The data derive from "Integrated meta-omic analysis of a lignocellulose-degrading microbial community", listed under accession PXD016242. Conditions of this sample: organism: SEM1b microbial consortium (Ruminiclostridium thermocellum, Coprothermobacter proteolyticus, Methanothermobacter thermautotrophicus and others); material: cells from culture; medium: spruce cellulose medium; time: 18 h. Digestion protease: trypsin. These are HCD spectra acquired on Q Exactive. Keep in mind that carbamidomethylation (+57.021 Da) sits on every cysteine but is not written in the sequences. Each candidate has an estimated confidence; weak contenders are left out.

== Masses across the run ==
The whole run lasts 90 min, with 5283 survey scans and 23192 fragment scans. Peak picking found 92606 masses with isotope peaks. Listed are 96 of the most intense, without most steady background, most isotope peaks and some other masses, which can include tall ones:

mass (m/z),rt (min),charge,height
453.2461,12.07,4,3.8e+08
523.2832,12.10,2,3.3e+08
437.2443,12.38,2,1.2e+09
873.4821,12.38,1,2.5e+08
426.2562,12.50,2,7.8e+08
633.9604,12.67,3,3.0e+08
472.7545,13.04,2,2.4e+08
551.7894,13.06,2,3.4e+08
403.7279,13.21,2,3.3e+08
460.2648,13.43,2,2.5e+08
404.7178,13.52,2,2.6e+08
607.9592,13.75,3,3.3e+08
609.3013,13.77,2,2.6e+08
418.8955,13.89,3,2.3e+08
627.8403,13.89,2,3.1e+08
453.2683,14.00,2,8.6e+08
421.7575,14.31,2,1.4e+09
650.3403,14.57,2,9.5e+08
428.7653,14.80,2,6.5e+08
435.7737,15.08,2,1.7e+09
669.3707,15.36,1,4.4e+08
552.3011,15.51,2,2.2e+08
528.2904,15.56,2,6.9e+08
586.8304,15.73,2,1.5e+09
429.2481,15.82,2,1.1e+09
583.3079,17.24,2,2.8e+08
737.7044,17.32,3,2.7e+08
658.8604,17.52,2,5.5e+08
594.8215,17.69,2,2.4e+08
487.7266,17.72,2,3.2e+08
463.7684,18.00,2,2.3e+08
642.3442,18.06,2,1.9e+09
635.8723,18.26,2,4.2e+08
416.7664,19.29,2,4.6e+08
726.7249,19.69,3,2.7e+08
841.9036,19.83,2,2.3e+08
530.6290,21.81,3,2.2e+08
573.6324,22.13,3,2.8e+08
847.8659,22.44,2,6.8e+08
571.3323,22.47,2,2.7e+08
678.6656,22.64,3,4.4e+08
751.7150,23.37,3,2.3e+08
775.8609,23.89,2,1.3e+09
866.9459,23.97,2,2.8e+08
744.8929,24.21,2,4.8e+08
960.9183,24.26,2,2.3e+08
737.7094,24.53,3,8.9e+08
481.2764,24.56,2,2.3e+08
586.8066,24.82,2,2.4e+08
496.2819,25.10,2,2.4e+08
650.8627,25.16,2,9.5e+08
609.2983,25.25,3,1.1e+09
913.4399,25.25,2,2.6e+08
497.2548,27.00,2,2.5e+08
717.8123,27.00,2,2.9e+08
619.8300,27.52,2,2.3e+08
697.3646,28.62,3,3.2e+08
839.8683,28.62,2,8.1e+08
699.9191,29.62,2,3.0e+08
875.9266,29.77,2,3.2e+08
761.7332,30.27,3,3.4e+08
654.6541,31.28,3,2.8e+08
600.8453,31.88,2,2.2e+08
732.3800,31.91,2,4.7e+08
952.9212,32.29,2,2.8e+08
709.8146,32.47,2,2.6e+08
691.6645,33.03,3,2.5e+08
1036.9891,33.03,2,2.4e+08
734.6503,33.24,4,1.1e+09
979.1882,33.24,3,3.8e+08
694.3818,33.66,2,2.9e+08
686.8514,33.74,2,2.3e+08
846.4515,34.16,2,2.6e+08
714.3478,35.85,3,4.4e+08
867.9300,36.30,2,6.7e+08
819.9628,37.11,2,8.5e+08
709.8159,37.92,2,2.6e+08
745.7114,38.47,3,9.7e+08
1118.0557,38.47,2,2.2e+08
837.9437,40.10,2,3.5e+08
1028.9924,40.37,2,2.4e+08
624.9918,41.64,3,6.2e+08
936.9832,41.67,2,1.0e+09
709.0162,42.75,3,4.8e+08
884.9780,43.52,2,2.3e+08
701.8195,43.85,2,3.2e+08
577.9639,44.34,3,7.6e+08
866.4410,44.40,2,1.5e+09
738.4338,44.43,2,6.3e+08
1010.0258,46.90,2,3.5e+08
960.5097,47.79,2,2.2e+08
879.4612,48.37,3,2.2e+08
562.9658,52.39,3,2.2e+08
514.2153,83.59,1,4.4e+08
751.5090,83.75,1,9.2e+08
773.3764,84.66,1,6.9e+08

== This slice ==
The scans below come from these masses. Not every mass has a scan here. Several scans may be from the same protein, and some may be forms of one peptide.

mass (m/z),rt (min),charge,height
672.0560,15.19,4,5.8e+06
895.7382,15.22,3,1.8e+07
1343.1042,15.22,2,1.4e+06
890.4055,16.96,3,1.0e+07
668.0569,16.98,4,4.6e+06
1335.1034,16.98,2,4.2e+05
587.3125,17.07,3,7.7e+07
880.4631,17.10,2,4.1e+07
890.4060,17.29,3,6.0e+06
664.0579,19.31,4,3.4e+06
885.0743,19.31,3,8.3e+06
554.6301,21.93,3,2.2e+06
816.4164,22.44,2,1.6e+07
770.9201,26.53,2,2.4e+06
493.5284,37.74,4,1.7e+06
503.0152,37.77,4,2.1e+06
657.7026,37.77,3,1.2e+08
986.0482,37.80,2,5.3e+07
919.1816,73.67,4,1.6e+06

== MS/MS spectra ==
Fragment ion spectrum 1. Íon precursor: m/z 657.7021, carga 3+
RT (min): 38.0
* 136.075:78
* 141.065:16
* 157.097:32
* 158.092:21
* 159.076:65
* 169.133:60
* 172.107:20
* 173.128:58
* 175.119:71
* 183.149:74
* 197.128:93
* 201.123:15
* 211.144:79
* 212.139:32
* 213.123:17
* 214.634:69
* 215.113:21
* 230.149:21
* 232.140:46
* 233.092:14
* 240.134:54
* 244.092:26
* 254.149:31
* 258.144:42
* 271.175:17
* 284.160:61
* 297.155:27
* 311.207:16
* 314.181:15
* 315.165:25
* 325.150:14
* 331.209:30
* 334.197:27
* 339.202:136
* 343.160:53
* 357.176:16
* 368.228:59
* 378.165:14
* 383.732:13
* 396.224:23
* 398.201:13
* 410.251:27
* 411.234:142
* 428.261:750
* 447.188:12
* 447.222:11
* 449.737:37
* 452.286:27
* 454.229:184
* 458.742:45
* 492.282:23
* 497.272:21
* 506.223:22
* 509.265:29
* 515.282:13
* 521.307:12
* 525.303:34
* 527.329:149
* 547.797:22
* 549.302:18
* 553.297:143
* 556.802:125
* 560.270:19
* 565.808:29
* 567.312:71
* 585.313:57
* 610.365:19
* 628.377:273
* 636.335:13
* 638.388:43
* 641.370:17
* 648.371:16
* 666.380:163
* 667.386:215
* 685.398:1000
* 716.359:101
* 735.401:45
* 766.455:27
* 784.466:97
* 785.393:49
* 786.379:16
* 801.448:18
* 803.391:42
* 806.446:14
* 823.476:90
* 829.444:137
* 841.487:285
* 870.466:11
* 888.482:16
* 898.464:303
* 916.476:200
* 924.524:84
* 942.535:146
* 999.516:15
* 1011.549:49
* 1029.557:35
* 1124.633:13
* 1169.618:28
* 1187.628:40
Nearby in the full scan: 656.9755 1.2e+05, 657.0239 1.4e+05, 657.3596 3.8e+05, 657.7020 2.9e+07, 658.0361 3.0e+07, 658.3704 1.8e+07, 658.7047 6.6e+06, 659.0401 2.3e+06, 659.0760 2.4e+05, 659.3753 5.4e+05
Proposed peptides:
  IPIQDVYSITGVGTVPVGR	98%
Protein: Elongation factor 1-alpha (tuf, O27132, Methanothermobacter thermautotrophicus)
Fragment ions: 175.12 (y1), 232.14 (y2), 331.21 (y3), 428.26 (y4), 214.63 (y4 2+), 527.33 (y5), 628.38 (y6), 685.40 (y7), 784.47 (y8), 841.49 (y9), 942.54 (y10), 211.14 (b2), 452.29 (b4), 567.31 (b5), 666.38 (b6), 829.44 (b7), 916.48 (b8), 1029.56 (b9), 1187.63 (b11), 158.09 (y1-NH3), 215.11 (y2-NH3), 314.18 (y3-NH3), 410.25 (y4-H2O), 411.23 (y4-NH3), 610.37 (y6-H2O), 667.39 (y7-H2O), 334.20 (y7-H2O 2+), 766.46 (y8-H2O), 383.73 (y8-H2O 2+), 823.48 (y9-H2O), 924.52 (y10-H2O), 1124.63 (y12-H2O), 549.30 (b5-H2O), 648.37 (b6-H2O), 898.46 (b8-H2O), 1011.55 (b9-H2O), 1169.62 (b11-H2O), 183.15 (a2), 638.39 (a6), 801.45 (a7), 888.48 (a8), 141.07 (internal-TG-H2O), 157.10 (internal-GV), 159.08 (internal-TG), 169.13 (internal-VP-CO), 173.13 (internal-SI-CO), 197.13 (internal-VP), 201.12 (internal-SI), 240.13 (internal-TGV-H2O), 244.09 (internal-QD), 254.15 (internal-PVG), 258.14 (internal-TGV), 315.17 (internal-TGVG), 339.20 (internal-PIQ), 343.16 (internal-QDV), 357.18 (internal-IQD), 378.17 (internal-DVY), 454.23 (internal-PIQD), 506.22 (internal-QDVY), 553.30 (internal-PIQDV), 716.36 (internal-PIQDVY), 136.08 (Y immonium)

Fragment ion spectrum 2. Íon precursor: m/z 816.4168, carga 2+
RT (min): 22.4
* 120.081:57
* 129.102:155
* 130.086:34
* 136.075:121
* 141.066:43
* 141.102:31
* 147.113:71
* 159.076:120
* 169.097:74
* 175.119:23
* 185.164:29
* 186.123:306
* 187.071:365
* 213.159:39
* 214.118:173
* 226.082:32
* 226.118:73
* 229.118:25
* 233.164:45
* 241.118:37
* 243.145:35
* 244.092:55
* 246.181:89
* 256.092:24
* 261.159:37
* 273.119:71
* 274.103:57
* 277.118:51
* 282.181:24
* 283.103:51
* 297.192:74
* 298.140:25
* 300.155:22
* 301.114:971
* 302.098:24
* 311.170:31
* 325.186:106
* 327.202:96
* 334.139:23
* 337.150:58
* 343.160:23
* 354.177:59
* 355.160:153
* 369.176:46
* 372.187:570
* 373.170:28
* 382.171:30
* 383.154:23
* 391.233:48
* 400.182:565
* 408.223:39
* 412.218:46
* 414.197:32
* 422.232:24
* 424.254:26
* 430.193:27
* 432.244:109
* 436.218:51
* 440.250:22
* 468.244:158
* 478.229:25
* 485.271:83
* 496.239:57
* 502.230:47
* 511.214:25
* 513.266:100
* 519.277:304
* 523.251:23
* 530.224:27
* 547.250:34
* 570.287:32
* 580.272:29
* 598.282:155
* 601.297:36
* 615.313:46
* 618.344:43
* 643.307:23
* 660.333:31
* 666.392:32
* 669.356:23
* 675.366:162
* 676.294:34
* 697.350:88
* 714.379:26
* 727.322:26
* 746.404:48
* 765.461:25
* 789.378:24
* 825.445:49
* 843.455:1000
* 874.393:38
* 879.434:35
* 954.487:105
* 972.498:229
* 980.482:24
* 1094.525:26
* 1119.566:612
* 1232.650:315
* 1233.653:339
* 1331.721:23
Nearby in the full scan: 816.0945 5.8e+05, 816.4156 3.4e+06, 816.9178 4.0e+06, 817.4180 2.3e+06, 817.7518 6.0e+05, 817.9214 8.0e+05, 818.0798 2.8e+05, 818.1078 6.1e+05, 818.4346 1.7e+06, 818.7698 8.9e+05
Proposed peptides:
  GENVIFEPAGVSGEVK	99%
Protein: Elongation factor 1-alpha (tuf, O27132, Methanothermobacter thermautotrophicus)
Fragment ions: 147.11 (y1), 246.18 (y2), 432.24 (y4), 519.28 (y5), 618.34 (y6), 675.37 (y7), 746.40 (y8), 843.46 (y9), 422.23 (y9 2+), 972.50 (y10), 1119.57 (y11), 1232.65 (y12), 1331.72 (y13), 187.07 (b2), 301.11 (b3), 400.18 (b4), 513.27 (b5), 660.33 (b6), 789.38 (b7), 129.10 (y1-H2O), 130.09 (y1-NH3), 825.45 (y9-H2O), 954.49 (y10-H2O), 714.38 (y14-H2O 2+), 283.10 (b3-H2O), 382.17 (b4-H2O), 383.15 (b4-NH3), 496.24 (b5-NH3), 643.31 (b6-NH3), 159.08 (a2), 273.12 (a3), 372.19 (a4), 485.27 (a5), 141.10 (internal-PA-CO), 169.10 (internal-PA), 185.16 (internal-VI-CO), 186.12 (internal-NV-CO), 213.16 (internal-VI), 214.12 (internal-NV), 226.08 (internal-EN-H2O), 226.12 (internal-PAG), 229.12 (internal-EV), 233.16 (internal-IF-CO), 244.09 (internal-EN), 256.09 (internal-SGE-H2O), 261.16 (internal-IF), 274.10 (internal-SGE), 277.12 (internal-FE), 298.14 (internal-EPA), 325.19 (internal-PAGV), 327.20 (internal-NVI), 343.16 (internal-ENV), 355.16 (internal-EPAG), 373.17 (internal-VSGE), 412.22 (internal-PAGVS), 120.08 (F immonium), 1233.65 (y12 isotope)

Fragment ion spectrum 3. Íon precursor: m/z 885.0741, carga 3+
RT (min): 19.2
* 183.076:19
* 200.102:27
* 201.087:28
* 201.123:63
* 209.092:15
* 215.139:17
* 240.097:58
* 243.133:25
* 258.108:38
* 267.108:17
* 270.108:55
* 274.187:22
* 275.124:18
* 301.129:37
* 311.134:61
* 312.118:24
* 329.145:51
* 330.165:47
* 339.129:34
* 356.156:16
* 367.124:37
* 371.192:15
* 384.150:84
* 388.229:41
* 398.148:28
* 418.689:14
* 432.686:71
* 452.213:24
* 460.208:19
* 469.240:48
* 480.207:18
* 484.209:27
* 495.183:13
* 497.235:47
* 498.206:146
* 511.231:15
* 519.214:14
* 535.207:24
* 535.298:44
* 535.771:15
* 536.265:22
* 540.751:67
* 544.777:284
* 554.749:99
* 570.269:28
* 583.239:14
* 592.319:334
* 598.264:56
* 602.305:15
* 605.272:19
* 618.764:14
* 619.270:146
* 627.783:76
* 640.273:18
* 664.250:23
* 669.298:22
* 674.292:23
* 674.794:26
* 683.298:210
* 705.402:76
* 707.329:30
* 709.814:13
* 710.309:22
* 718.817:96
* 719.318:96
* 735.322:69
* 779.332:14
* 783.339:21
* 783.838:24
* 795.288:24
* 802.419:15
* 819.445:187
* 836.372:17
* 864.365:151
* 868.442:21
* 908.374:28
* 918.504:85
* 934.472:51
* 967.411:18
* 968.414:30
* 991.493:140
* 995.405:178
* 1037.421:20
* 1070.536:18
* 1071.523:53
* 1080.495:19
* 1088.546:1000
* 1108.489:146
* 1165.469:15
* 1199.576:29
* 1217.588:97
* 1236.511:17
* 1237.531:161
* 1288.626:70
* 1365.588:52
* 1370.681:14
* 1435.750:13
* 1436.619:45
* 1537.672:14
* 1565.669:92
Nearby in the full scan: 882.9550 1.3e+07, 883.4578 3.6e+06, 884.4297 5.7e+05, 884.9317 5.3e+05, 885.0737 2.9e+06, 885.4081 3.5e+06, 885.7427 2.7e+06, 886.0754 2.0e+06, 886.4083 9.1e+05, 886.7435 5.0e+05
Proposed peptides:
  SIEMHHEMIEQAEPGDNIGFNVR	99%
Protein: Elongation factor 1-alpha (tuf, O27132, Methanothermobacter thermautotrophicus)
Fragment ions: 274.19 (y2), 388.23 (y3), 535.30 (y4), 592.32 (y5), 705.40 (y6), 819.45 (y7), 934.47 (y8), 991.49 (y9), 1088.55 (y10), 544.78 (y10 2+), 1217.59 (y11), 1288.63 (y12), 201.12 (b2), 330.17 (b3), 598.26 (b5), 735.32 (b6), 864.37 (b7), 432.69 (b7 2+), 995.41 (b8), 498.21 (b8 2+), 1108.49 (b9), 554.75 (b9 2+), 1237.53 (b10), 619.27 (b10 2+), 1365.59 (b11), 683.30 (b11 2+), 1436.62 (b12), 718.82 (b12 2+), 1565.67 (b13), 783.34 (b13 2+), 802.42 (y7-NH3), 1070.54 (y10-H2O), 1071.52 (y10-NH3), 535.77 (y10-H2O 2+), 536.27 (y10-NH3 2+), 1199.58 (y11-H2O), 674.29 (b11-H2O 2+), 709.81 (b12-H2O 2+), 710.31 (b12-NH3 2+), 570.27 (a5), 707.33 (a6), 836.37 (a7), 967.41 (a8), 1080.50 (a9), 1537.67 (a13), 183.08 (internal-AE-H2O), 200.10 (internal-QA), 201.09 (internal-AE), 215.14 (internal-IE-CO), 240.10 (internal-EQ-H2O), 243.13 (internal-IE), 258.11 (internal-EQ), 267.11 (internal-HE), 270.11 (internal-PGD), 275.12 (internal-HH), 311.13 (internal-EQA-H2O), 329.15 (internal-EQA), 371.19 (internal-IEQ), 384.15 (internal-PGDN), 398.15 (internal-EMH), 497.24 (internal-PGDNI), 511.23 (internal-IEMH), 535.21 (internal-EMHH), 674.79 (b11-H2O 2+ isotope), 719.32 (b12 2+ isotope), 783.84 (b13 2+ isotope)

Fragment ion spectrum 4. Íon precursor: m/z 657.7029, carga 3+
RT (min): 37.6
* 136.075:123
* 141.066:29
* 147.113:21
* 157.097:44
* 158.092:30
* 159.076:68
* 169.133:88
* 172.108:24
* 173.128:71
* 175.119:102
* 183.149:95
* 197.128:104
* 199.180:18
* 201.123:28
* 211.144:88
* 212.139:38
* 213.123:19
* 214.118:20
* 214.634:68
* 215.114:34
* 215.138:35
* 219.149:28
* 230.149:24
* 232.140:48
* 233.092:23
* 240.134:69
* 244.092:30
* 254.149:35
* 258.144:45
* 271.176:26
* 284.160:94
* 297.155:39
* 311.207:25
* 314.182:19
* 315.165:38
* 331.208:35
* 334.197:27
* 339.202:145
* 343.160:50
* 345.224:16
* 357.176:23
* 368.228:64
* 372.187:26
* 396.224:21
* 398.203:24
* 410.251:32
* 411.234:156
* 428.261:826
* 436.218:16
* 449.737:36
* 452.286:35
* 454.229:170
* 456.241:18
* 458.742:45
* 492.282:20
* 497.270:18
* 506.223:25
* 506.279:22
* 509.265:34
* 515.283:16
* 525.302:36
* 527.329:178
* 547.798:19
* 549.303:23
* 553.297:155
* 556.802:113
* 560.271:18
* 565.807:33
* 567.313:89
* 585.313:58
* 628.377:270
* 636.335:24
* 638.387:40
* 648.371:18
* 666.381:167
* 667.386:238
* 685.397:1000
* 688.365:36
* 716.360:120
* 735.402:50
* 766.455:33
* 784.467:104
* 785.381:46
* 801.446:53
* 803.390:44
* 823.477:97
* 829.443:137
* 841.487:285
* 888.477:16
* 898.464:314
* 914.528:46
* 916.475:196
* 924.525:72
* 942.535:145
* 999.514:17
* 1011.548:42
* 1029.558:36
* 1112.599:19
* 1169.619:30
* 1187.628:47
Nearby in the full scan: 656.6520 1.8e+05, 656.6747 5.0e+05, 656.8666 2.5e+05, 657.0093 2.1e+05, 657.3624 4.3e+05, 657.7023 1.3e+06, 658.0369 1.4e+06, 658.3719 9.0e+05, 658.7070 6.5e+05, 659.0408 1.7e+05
The same precursor as scan 1 and at about the same time. The peaks in common include that scan's y4, y4 2+, y5, y6, y7, y8, y9 and y10.
Proposed peptides:
  IPIQDVYSITGVGTVPVGR	98%
Protein: Elongation factor 1-alpha (tuf, O27132, Methanothermobacter thermautotrophicus)
Fragment ions: 175.12 (y1), 232.14 (y2), 331.21 (y3), 428.26 (y4), 214.63 (y4 2+), 527.33 (y5), 628.38 (y6), 685.40 (y7), 784.47 (y8), 841.49 (y9), 942.54 (y10), 211.14 (b2), 452.29 (b4), 567.31 (b5), 666.38 (b6), 829.44 (b7), 916.48 (b8), 1029.56 (b9), 1187.63 (b11), 158.09 (y1-NH3), 215.11 (y2-NH3), 314.18 (y3-NH3), 410.25 (y4-H2O), 411.23 (y4-NH3), 667.39 (y7-H2O), 334.20 (y7-H2O 2+), 766.46 (y8-H2O), 823.48 (y9-H2O), 924.53 (y10-H2O), 549.30 (b5-H2O), 648.37 (b6-H2O), 898.46 (b8-H2O), 1011.55 (b9-H2O), 1112.60 (b10-H2O), 1169.62 (b11-H2O), 183.15 (a2), 638.39 (a6), 801.45 (a7), 888.48 (a8), 141.07 (internal-TG-H2O), 157.10 (internal-GV), 159.08 (internal-TG), 169.13 (internal-VP-CO), 173.13 (internal-SI-CO), 197.13 (internal-VP), 201.12 (internal-SI), 214.12 (internal-GVG), 215.14 (internal-IT), 240.13 (internal-TGV-H2O), 244.09 (internal-QD), 254.15 (internal-PVG), 258.14 (internal-TGV), 315.17 (internal-TGVG), 339.20 (internal-PIQ), 343.16 (internal-QDV), 357.18 (internal-IQD), 454.23 (internal-PIQD), 456.24 (internal-IQDV), 506.22 (internal-QDVY), 553.30 (internal-PIQDV), 716.36 (internal-PIQDVY), 136.08 (Y immonium)

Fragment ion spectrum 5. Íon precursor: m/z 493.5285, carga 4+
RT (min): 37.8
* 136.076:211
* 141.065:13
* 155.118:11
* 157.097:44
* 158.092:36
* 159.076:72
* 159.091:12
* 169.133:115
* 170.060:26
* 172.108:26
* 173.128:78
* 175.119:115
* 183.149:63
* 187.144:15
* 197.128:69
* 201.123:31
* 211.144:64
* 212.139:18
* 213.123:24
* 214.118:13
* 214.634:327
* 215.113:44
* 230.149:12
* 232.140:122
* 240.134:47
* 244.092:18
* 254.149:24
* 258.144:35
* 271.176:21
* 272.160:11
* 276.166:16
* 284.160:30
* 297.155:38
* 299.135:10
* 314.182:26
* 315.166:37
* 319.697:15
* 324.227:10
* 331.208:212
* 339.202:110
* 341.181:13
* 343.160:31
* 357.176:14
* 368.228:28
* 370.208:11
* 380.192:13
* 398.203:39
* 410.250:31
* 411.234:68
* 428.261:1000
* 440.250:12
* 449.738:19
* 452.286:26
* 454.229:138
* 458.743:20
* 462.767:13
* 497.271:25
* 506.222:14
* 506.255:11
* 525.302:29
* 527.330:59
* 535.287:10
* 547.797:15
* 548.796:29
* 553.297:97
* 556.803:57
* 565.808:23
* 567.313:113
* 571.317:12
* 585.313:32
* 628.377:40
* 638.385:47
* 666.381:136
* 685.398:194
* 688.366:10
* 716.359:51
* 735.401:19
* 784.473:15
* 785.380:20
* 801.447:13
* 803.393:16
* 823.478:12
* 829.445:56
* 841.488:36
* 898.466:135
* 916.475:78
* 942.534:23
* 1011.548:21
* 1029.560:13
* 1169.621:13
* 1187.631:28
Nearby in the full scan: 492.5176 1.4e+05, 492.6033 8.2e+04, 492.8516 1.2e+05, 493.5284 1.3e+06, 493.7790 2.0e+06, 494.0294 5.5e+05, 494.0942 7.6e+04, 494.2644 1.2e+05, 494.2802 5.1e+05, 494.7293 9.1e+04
The same neutral mass as scan 1, in a different charge state and at about the same time. Shared peaks include that scan's y4, y4 2+, y5, y6, y7, y8, y9 and y10.
Proposed peptides:
  IPIQDVYSITGVGTVPVGR	99%
Protein: Elongation factor 1-alpha (tuf, O27132, Methanothermobacter thermautotrophicus)
Fragment ions: 175.12 (y1), 232.14 (y2), 331.21 (y3), 428.26 (y4), 214.63 (y4 2+), 527.33 (y5), 628.38 (y6), 685.40 (y7), 784.47 (y8), 841.49 (y9), 942.53 (y10), 211.14 (b2), 324.23 (b3), 452.29 (b4), 567.31 (b5), 666.38 (b6), 829.45 (b7), 916.48 (b8), 1029.56 (b9), 1187.63 (b11), 158.09 (y1-NH3), 215.11 (y2-NH3), 314.18 (y3-NH3), 410.25 (y4-H2O), 411.23 (y4-NH3), 823.48 (y9-H2O), 462.77 (y10-H2O 2+), 898.47 (b8-H2O), 1011.55 (b9-H2O), 1169.62 (b11-H2O), 183.15 (a2), 638.39 (a6), 801.45 (a7), 141.07 (internal-TG-H2O), 157.10 (internal-GV), 159.08 (internal-TG), 169.13 (internal-VP-CO), 173.13 (internal-SI-CO), 197.13 (internal-VP), 201.12 (internal-SI), 214.12 (internal-GVG), 240.13 (internal-TGV-H2O), 244.09 (internal-QD), 254.15 (internal-PVG), 258.14 (internal-TGV), 272.16 (internal-ITG), 315.17 (internal-TGVG), 339.20 (internal-PIQ), 343.16 (internal-QDV), 357.18 (internal-IQD), 454.23 (internal-PIQD), 506.22 (internal-QDVY), 553.30 (internal-PIQDV), 716.36 (internal-PIQDVY), 136.08 (Y immonium)

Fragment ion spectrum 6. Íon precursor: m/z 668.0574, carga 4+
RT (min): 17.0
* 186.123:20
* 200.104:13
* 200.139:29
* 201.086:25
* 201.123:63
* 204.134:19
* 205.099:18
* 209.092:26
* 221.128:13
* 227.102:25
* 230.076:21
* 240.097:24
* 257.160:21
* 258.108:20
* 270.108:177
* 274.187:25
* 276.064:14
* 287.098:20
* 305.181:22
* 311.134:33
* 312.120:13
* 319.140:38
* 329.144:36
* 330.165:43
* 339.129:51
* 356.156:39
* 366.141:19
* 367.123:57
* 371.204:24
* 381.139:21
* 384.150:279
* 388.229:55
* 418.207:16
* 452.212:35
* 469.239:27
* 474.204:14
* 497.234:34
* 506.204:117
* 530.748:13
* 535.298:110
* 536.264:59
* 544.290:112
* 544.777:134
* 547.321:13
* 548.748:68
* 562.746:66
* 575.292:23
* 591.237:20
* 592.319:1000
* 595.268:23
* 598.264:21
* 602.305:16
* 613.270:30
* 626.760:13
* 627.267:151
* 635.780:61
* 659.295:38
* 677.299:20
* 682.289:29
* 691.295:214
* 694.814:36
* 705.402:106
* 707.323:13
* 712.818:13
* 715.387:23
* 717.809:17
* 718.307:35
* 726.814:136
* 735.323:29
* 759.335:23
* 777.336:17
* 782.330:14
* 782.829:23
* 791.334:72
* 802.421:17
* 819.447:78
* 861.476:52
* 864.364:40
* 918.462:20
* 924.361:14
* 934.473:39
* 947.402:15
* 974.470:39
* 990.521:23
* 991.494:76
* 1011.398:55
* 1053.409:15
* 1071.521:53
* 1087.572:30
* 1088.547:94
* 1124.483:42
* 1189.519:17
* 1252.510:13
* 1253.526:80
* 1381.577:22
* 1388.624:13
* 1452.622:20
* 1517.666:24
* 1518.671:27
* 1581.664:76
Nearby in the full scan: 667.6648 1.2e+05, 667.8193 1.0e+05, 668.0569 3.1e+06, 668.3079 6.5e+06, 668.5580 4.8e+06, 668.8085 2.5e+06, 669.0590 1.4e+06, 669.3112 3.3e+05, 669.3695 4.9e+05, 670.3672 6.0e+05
Compared with scan 3, this peptide measures about 16.00 Da heavier. Recurring here: scan 3's y4, y5, y6, y7, y8, y9, y10 and y10 2+. Shifted by that mass, divided by the ion's charge: that scan's b8 to 1011.40, b8 2+ to 506.20, b9 to 1124.48, b9 2+ to 562.75, b10 to 1253.53.
Proposed peptides:
  SIEMHHEM(+15.99)IEQAEPGDNIGFNVR	99%
Protein: Elongation factor 1-alpha (tuf, O27132, Methanothermobacter thermautotrophicus)
Fragment ions: 274.19 (y2), 388.23 (y3), 535.30 (y4), 592.32 (y5), 705.40 (y6), 819.45 (y7), 934.47 (y8), 991.49 (y9), 1088.55 (y10), 544.78 (y10 2+), 201.12 (b2), 330.17 (b3), 598.26 (b5), 735.32 (b6), 864.36 (b7), 1011.40 (b8), 506.20 (b8 2+), 1124.48 (b9), 562.75 (b9 2+), 1253.53 (b10), 627.27 (b10 2+), 1381.58 (b11), 691.30 (b11 2+), 1452.62 (b12), 726.81 (b12 2+), 1581.66 (b13), 791.33 (b13 2+), 257.16 (y2-NH3), 371.20 (y3-NH3), 575.29 (y5-NH3), 802.42 (y7-NH3), 974.47 (y9-NH3), 1071.52 (y10-NH3), 536.26 (y10-NH3 2+), 947.40 (b8-CH4SO), 682.29 (b11-H2O 2+), 1388.62 (b12-CH4SO), 717.81 (b12-H2O 2+), 718.31 (b12-NH3 2+), 1517.67 (b13-CH4SO), 782.33 (b13-H2O 2+), 782.83 (b13-NH3 2+), 1189.52 (b21-H2O 2+), 707.32 (a6), 200.10 (internal-QA), 201.09 (internal-AE), 205.10 (internal-GF), 209.09 (internal-EP-H2O), 227.10 (internal-EP), 230.08 (internal-DN), 240.10 (internal-EQ-H2O), 258.11 (internal-EQ), 270.11 (internal-PGD), 287.10 (internal-GDN), 311.13 (internal-EQA-H2O), 319.14 (internal-GFN), 329.14 (internal-EQA), 384.15 (internal-PGDN), 418.21 (internal-GFNV), 497.23 (internal-PGDNI), 1518.67 (b13-CH4SO isotope)

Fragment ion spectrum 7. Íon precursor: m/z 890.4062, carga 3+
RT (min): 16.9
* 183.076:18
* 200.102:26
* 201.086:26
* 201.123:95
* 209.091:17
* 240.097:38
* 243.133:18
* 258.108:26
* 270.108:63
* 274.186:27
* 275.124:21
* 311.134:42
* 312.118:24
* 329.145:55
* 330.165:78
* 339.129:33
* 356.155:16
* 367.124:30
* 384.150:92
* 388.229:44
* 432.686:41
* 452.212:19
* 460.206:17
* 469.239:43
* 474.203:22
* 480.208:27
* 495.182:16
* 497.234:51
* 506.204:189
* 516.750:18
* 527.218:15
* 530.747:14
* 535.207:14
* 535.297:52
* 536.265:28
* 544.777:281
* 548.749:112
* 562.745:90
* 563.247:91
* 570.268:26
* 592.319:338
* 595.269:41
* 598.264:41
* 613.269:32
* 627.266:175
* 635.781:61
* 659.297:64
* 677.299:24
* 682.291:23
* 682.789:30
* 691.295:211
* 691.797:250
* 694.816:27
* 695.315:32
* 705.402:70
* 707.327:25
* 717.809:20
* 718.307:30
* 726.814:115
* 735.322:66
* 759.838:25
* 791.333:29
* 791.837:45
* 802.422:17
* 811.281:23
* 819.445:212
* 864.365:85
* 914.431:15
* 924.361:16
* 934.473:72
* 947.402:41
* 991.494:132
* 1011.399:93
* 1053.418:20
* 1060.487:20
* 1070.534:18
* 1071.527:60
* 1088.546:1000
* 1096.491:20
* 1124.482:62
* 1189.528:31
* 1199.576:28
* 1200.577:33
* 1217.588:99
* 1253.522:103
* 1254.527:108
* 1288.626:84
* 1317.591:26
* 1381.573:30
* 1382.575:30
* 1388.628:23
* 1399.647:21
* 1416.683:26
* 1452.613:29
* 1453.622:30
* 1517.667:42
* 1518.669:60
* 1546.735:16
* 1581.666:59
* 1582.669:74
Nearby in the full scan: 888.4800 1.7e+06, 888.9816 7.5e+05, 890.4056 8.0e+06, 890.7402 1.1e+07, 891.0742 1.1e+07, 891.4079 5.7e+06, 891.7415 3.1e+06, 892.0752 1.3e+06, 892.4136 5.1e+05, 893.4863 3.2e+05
Same neutral mass as scan 6, in a different charge state and at about the same time. Recurring here: that scan's y4, y5, y6, y7, y8, y9, y10 and y10 2+.
Proposed peptides:
  SIEMHHEM(+15.99)IEQAEPGDNIGFNVR	99%
Protein: Elongation factor 1-alpha (tuf, O27132, Methanothermobacter thermautotrophicus)
Fragment ions: 274.19 (y2), 388.23 (y3), 535.30 (y4), 592.32 (y5), 705.40 (y6), 819.45 (y7), 934.47 (y8), 991.49 (y9), 1088.55 (y10), 544.78 (y10 2+), 1217.59 (y11), 1288.63 (y12), 1416.68 (y13), 201.12 (b2), 330.17 (b3), 598.26 (b5), 735.32 (b6), 864.37 (b7), 432.69 (b7 2+), 1011.40 (b8), 506.20 (b8 2+), 1124.48 (b9), 562.75 (b9 2+), 1253.52 (b10), 627.27 (b10 2+), 1381.57 (b11), 691.30 (b11 2+), 1452.61 (b12), 726.81 (b12 2+), 1581.67 (b13), 791.33 (b13 2+), 802.42 (y7-NH3), 1070.53 (y10-H2O), 1071.53 (y10-NH3), 536.27 (y10-NH3 2+), 1199.58 (y11-H2O), 1399.65 (y13-NH3), 1096.49 (y19-NH3 2+), 947.40 (b8-CH4SO), 1060.49 (b9-CH4SO), 1189.53 (b10-CH4SO), 1317.59 (b11-CH4SO), 682.29 (b11-H2O 2+), 1388.63 (b12-CH4SO), 717.81 (b12-H2O 2+), 718.31 (b12-NH3 2+), 1517.67 (b13-CH4SO), 570.27 (a5), 707.33 (a6), 183.08 (internal-AE-H2O), 200.10 (internal-QA), 201.09 (internal-AE), 240.10 (internal-EQ-H2O), 243.13 (internal-IE), 258.11 (internal-EQ), 270.11 (internal-PGD), 275.12 (internal-HH), 311.13 (internal-EQA-H2O), 329.15 (internal-EQA), 384.15 (internal-PGDN), 497.23 (internal-PGDNI), 535.21 (internal-EMHH), 563.25 (b9 2+ isotope), 682.79 (b11-H2O 2+ isotope), 691.80 (b11 2+ isotope), 791.84 (b13 2+ isotope), 1200.58 (y11-H2O isotope), 1254.53 (b10 isotope), 1382.58 (b11 isotope), 1453.62 (b12 isotope), 1518.67 (b13-CH4SO isotope), 1582.67 (b13 isotope)

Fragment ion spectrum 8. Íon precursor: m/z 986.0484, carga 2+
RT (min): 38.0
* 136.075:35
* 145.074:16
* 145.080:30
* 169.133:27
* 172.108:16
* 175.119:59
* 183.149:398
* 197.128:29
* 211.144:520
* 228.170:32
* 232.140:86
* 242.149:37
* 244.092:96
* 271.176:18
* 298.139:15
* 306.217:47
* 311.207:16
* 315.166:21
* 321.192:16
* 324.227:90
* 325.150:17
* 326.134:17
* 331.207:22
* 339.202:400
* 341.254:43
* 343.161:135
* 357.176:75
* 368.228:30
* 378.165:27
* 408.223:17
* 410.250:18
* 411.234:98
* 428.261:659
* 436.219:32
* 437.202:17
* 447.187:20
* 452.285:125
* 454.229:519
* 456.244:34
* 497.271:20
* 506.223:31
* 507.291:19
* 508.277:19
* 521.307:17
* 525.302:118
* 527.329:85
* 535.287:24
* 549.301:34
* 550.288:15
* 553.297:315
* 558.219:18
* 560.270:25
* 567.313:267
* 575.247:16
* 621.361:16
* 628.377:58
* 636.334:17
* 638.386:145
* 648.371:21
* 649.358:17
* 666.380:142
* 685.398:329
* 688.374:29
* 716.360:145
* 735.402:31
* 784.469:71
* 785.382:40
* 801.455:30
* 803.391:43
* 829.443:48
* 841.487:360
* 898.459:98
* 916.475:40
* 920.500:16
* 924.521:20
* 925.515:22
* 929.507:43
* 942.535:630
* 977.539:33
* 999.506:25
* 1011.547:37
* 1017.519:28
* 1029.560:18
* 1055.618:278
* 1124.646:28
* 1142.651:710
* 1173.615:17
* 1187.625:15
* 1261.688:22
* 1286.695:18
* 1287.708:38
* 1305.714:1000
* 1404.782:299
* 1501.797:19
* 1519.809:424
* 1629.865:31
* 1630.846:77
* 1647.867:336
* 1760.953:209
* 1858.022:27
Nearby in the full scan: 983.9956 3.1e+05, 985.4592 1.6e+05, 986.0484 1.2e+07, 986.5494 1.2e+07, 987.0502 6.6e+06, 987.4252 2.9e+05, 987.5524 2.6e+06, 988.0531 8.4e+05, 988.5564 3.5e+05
The same neutral mass as scan 1, in a different charge state and at about the same time. Recurring here: that scan's y3, y4, y5, y6, y7, y8, y9 and y10.
Proposed peptides:
  IPIQDVYSITGVGTVPVGR	99%
Protein: Elongation factor 1-alpha (tuf, O27132, Methanothermobacter thermautotrophicus)
Fragment ions: 175.12 (y1), 232.14 (y2), 331.21 (y3), 428.26 (y4), 527.33 (y5), 628.38 (y6), 685.40 (y7), 784.47 (y8), 841.49 (y9), 942.54 (y10), 1055.62 (y11), 1142.65 (y12), 1305.71 (y13), 1404.78 (y14), 1519.81 (y15), 1647.87 (y16), 1760.95 (y17), 929.51 (y18 2+), 211.14 (b2), 324.23 (b3), 452.29 (b4), 567.31 (b5), 666.38 (b6), 829.44 (b7), 916.48 (b8), 1029.56 (b9), 1187.63 (b11), 1286.70 (b12), 410.25 (y4-H2O), 411.23 (y4-NH3), 924.52 (y10-H2O), 925.52 (y10-NH3), 1124.65 (y12-H2O), 1287.71 (y13-H2O), 1501.80 (y15-H2O), 1629.87 (y16-H2O), 1630.85 (y16-NH3), 920.50 (y18-H2O 2+), 306.22 (b3-H2O), 549.30 (b5-H2O), 550.29 (b5-NH3), 648.37 (b6-H2O), 649.36 (b6-NH3), 898.46 (b8-H2O), 1011.55 (b9-H2O), 183.15 (a2), 638.39 (a6), 977.54 (p-NH3 2+), 169.13 (internal-VP-CO), 197.13 (internal-VP), 242.15 (internal-IQ), 244.09 (internal-QD), 315.17 (internal-TGVG), 339.20 (internal-PIQ), 343.16 (internal-QDV), 357.18 (internal-IQD), 378.17 (internal-DVY), 454.23 (internal-PIQD), 456.24 (internal-IQDV), 506.22 (internal-QDVY), 553.30 (internal-PIQDV), 716.36 (internal-PIQDVY), 136.08 (Y immonium)

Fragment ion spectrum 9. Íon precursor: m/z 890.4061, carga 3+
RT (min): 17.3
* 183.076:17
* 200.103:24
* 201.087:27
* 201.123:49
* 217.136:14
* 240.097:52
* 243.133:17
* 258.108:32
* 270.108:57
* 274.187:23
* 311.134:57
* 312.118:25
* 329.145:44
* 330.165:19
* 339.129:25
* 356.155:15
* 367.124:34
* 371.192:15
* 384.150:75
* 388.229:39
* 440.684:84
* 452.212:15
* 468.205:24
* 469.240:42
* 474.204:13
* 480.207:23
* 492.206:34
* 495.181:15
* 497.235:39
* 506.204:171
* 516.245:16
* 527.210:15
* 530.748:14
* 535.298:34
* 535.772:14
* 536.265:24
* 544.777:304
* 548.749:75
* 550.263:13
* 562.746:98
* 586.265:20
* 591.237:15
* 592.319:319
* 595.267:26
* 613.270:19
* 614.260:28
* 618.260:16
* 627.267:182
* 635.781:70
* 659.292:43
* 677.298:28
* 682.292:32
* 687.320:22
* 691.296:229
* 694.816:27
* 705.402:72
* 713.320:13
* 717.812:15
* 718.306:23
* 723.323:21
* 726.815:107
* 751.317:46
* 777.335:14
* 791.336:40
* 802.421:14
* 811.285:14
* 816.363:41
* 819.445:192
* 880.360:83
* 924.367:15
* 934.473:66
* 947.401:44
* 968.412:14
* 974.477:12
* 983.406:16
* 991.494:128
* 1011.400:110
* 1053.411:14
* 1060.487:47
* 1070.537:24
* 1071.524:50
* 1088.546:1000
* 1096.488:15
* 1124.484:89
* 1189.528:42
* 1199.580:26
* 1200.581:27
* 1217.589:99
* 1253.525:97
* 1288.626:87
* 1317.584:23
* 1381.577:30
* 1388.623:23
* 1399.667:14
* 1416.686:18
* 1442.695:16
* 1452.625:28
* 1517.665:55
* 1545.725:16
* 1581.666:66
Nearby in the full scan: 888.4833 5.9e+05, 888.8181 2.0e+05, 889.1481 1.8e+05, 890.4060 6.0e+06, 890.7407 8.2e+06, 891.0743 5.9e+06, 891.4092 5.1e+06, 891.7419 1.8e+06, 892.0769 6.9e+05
Same precursor as scan 7 and at about the same time. A modification may sit on another residue here, which would move the fragments between the two sites. Shared peaks include scan 7's y7, y8, y9, y10, y10 2+, y11, y12 and y13.
Proposed peptides:
  SIEM(+15.99)HHEMIEQAEPGDNIGFNVR	99%
Protein: Elongation factor 1-alpha (tuf, O27132, Methanothermobacter thermautotrophicus)
Fragment ions: 274.19 (y2), 388.23 (y3), 535.30 (y4), 592.32 (y5), 705.40 (y6), 819.45 (y7), 934.47 (y8), 991.49 (y9), 1088.55 (y10), 544.78 (y10 2+), 1217.59 (y11), 1288.63 (y12), 1416.69 (y13), 1545.73 (y14), 201.12 (b2), 330.17 (b3), 614.26 (b5), 751.32 (b6), 880.36 (b7), 440.68 (b7 2+), 1011.40 (b8), 506.20 (b8 2+), 1124.48 (b9), 562.75 (b9 2+), 1253.53 (b10), 627.27 (b10 2+), 1381.58 (b11), 691.30 (b11 2+), 1452.63 (b12), 726.82 (b12 2+), 1581.67 (b13), 791.34 (b13 2+), 802.42 (y7-NH3), 1070.54 (y10-H2O), 1071.52 (y10-NH3), 535.77 (y10-H2O 2+), 536.27 (y10-NH3 2+), 1199.58 (y11-H2O), 1399.67 (y13-NH3), 550.26 (b5-CH4SO), 687.32 (b6-CH4SO), 816.36 (b7-CH4SO), 947.40 (b8-CH4SO), 1060.49 (b9-CH4SO), 1189.53 (b10-CH4SO), 618.26 (b10-H2O 2+), 1317.58 (b11-CH4SO), 682.29 (b11-H2O 2+), 1388.62 (b12-CH4SO), 717.81 (b12-H2O 2+), 718.31 (b12-NH3 2+), 1517.67 (b13-CH4SO), 586.27 (a5), 723.32 (a6), 983.41 (a8), 1096.49 (a9), 183.08 (internal-AE-H2O), 200.10 (internal-QA), 201.09 (internal-AE), 240.10 (internal-EQ-H2O), 243.13 (internal-IE), 258.11 (internal-EQ), 270.11 (internal-PGD), 311.13 (internal-EQA-H2O), 329.15 (internal-EQA), 371.19 (internal-IEQ), 384.15 (internal-PGDN), 497.24 (internal-PGDNI), 1200.58 (y11-H2O isotope)

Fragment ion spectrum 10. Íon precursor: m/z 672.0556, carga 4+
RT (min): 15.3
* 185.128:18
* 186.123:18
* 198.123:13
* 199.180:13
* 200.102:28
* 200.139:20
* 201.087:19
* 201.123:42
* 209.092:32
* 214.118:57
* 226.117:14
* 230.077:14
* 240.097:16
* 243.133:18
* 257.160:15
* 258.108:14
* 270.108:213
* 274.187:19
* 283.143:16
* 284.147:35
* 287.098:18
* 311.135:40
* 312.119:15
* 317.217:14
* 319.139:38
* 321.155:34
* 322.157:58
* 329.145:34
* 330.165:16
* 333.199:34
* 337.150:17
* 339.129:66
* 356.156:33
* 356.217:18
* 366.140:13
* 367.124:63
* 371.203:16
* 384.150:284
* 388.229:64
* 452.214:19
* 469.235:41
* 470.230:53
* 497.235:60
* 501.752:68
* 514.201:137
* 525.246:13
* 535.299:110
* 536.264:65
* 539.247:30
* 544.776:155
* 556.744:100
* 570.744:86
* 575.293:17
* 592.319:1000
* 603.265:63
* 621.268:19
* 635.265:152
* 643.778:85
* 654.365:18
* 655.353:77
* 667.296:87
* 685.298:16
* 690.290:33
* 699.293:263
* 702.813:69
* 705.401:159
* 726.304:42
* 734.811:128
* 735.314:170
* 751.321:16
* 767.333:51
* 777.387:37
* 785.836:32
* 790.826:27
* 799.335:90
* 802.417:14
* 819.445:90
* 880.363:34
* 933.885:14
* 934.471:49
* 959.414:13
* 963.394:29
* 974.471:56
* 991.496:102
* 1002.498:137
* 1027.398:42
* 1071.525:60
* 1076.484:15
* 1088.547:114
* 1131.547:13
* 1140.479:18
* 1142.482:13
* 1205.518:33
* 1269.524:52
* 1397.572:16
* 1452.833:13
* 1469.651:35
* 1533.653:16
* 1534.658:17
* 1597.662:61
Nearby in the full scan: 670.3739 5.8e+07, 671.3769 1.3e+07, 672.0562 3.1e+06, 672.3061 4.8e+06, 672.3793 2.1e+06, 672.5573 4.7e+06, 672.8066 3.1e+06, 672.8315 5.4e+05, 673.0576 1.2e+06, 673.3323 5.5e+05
Relative to scan 6, this peptide measures about 15.99 Da heavier. Recurring here: scan 6's y4, y5, y6, y7, y8, y9, y10 and y10 2+. Moved by the same mass, divided by the ion's charge: that scan's b6 to 751.32, b7 to 880.36, b8 to 1027.40, b8 2+ to 514.20, b9 to 1140.48.
Proposed peptides:
  SIEM(+15.99)HHEM(+15.99)IEQAEPGDNIGFNVR	99%
Protein: Elongation factor 1-alpha (tuf, O27132, Methanothermobacter thermautotrophicus)
Fragment ions: 274.19 (y2), 388.23 (y3), 535.30 (y4), 592.32 (y5), 705.40 (y6), 819.45 (y7), 934.47 (y8), 991.50 (y9), 1088.55 (y10), 544.78 (y10 2+), 201.12 (b2), 330.17 (b3), 751.32 (b6), 880.36 (b7), 1027.40 (b8), 514.20 (b8 2+), 1140.48 (b9), 570.74 (b9 2+), 1269.52 (b10), 635.27 (b10 2+), 1397.57 (b11), 699.29 (b11 2+), 734.81 (b12 2+), 1597.66 (b13), 799.34 (b13 2+), 933.89 (b16 2+), 257.16 (y2-NH3), 371.20 (y3-NH3), 575.29 (y5-NH3), 802.42 (y7-NH3), 974.47 (y9-NH3), 1071.53 (y10-NH3), 536.26 (y10-NH3 2+), 963.39 (b8-CH4SO), 1076.48 (b9-CH4SO), 1205.52 (b10-CH4SO), 690.29 (b11-H2O 2+), 726.30 (b12-NH3 2+), 1533.65 (b13-CH4SO), 790.83 (b13-NH3 2+), 186.12 (internal-NV-CO), 200.10 (internal-QA), 201.09 (internal-AE), 214.12 (internal-NV), 230.08 (internal-DN), 240.10 (internal-EQ-H2O), 243.13 (internal-IE), 258.11 (internal-EQ), 270.11 (internal-PGD), 287.10 (internal-GDN), 311.14 (internal-EQA-H2O), 319.14 (internal-GFN), 329.15 (internal-EQA), 384.15 (internal-PGDN), 497.24 (internal-PGDNI), 735.31 (b12 2+ isotope), 1534.66 (b13-CH4SO isotope)

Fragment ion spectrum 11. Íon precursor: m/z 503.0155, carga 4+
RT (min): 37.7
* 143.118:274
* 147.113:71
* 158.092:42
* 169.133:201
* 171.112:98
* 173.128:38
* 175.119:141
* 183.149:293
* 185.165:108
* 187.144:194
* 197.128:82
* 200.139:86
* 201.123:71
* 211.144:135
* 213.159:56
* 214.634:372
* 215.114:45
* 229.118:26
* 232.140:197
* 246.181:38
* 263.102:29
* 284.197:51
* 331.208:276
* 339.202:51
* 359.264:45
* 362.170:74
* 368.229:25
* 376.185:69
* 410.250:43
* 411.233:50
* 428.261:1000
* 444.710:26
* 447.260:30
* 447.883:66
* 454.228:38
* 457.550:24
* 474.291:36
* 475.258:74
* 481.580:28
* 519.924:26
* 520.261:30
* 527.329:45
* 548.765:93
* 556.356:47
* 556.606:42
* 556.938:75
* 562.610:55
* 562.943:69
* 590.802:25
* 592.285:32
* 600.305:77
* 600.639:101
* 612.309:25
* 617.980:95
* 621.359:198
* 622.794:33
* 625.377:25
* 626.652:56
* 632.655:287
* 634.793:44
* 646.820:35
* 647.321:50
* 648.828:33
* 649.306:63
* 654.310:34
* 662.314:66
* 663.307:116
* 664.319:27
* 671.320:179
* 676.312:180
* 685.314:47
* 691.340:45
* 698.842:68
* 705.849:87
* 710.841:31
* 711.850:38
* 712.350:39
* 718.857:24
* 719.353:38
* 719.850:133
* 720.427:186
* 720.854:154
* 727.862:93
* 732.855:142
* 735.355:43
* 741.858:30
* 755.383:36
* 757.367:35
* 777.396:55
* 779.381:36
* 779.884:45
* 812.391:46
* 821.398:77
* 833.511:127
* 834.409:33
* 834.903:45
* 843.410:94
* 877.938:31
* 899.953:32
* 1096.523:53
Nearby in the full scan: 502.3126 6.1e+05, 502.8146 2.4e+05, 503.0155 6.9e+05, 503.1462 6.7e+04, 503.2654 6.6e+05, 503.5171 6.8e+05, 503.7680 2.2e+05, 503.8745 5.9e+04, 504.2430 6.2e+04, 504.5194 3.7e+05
Proposed peptides: no peptide assigned

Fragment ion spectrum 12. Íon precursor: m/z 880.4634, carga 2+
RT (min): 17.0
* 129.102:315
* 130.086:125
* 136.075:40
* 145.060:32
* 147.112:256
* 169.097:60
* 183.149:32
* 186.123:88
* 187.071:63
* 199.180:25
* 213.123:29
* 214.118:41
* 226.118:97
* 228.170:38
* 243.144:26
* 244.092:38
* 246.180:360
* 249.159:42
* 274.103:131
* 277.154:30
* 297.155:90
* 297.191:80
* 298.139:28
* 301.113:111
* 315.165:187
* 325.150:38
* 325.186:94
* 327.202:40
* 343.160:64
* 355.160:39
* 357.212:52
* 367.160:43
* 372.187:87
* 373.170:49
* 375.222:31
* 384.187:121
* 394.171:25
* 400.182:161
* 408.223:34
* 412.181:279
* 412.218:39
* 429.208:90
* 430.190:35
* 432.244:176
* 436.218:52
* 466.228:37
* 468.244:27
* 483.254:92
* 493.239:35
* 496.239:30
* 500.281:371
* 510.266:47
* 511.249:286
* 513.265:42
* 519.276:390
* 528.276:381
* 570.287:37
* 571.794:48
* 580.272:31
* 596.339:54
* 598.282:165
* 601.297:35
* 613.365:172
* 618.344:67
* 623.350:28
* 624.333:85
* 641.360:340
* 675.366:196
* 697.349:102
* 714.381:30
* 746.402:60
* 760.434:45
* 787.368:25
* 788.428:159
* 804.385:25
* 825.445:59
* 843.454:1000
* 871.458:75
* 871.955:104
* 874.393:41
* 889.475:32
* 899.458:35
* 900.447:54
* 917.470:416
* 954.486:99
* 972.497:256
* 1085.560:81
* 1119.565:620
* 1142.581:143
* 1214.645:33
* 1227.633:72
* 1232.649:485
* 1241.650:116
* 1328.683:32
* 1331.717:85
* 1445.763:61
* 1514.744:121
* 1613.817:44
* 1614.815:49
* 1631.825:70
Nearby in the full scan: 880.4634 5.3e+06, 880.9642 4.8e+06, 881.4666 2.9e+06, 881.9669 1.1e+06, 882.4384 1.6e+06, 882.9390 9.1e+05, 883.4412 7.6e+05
Relative to scan 2, the neutral mass is about 128.09 Da heavier. The peaks in common include scan 2's y6, y7, y8, y9, y10, y11, y12 and y13. Shifted by that mass: scan 2's b2 to 315.17 (b3 here), b3 to 429.21 (b4 here), b4 to 528.28 (b5 here), b5 to 641.36 (b6 here), b6 to 788.43 (b7 here).
Proposed peptides:
  KGENVIFEPAGVSGEVK	99%
Protein: Elongation factor 1-alpha (tuf, O27132, Methanothermobacter thermautotrophicus)
Fragment ions: 147.11 (y1), 246.18 (y2), 375.22 (y3), 432.24 (y4), 519.28 (y5), 618.34 (y6), 675.37 (y7), 746.40 (y8), 843.45 (y9), 972.50 (y10), 1119.57 (y11), 1232.65 (y12), 1331.72 (y13), 1445.76 (y14), 1631.83 (y16), 186.12 (b2), 315.17 (b3), 429.21 (b4), 528.28 (b5), 641.36 (b6), 788.43 (b7), 917.47 (b8), 1085.56 (b10), 1142.58 (b11), 571.79 (b11 2+), 1241.65 (b12), 1328.68 (b13), 1514.74 (b15), 1613.82 (b16), 129.10 (y1-H2O), 130.09 (y1-NH3), 228.17 (y2-H2O), 357.21 (y3-H2O), 825.45 (y9-H2O), 954.49 (y10-H2O), 1214.65 (y12-H2O), 714.38 (y14-H2O 2+), 169.10 (b2-NH3), 297.16 (b3-H2O), 298.14 (b3-NH3), 412.18 (b4-NH3), 510.27 (b5-H2O), 511.25 (b5-NH3), 623.35 (b6-H2O), 624.33 (b6-NH3), 899.46 (b8-H2O), 900.45 (b8-NH3), 500.28 (a5), 613.37 (a6), 760.43 (a7), 889.48 (a8), 871.46 (p-H2O 2+), 871.96 (p-NH3 2+), 145.06 (internal-SG), 187.07 (internal-GE), 214.12 (internal-NV), 226.12 (internal-PAG), 244.09 (internal-EN), 274.10 (internal-SGE), 301.11 (internal-GEN), 325.15 (internal-ENV-H2O), 325.19 (internal-PAGV), 327.20 (internal-NVI), 343.16 (internal-ENV), 355.16 (internal-EPAG), 373.17 (internal-VSGE), 400.18 (internal-GENV), 412.22 (internal-PAGVS), 1614.82 (b16 isotope)

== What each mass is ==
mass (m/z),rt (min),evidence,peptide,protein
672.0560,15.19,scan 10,SIEM(+15.99)HHEM(+15.99)IEQAEPGDNIGFNVR,tuf
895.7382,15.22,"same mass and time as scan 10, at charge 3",SIEM(+15.99)HHEM(+15.99)IEQAEPGDNIGFNVR,tuf
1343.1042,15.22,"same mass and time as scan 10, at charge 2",SIEM(+15.99)HHEM(+15.99)IEQAEPGDNIGFNVR,tuf
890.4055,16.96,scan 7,SIEMHHEM(+15.99)IEQAEPGDNIGFNVR,tuf
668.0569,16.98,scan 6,SIEMHHEM(+15.99)IEQAEPGDNIGFNVR,tuf
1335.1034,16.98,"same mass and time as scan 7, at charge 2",SIEMHHEM(+15.99)IEQAEPGDNIGFNVR,tuf
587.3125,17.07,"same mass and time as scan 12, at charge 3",KGENVIFEPAGVSGEVK,tuf
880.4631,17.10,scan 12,KGENVIFEPAGVSGEVK,tuf
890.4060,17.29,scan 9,SIEM(+15.99)HHEMIEQAEPGDNIGFNVR,tuf
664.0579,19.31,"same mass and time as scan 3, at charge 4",SIEMHHEMIEQAEPGDNIGFNVR,tuf
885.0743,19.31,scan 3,SIEMHHEMIEQAEPGDNIGFNVR,tuf
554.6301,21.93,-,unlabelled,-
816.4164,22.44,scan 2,GENVIFEPAGVSGEVK,tuf
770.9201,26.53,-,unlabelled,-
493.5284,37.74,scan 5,IPIQDVYSITGVGTVPVGR,tuf
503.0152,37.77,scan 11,unlabelled,-
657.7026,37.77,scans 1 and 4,IPIQDVYSITGVGTVPVGR,tuf
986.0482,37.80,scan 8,IPIQDVYSITGVGTVPVGR,tuf
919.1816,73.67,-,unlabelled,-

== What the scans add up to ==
- Scans 1, 2, 3, 4, 5, 6, 7, 8, 9, 10 and 12: 4 peptides of Elongation factor 1-alpha (tuf, O27132, Methanothermobacter thermautotrophicus). These scans cover residues 217-235 and 243-282 of its 413 residues.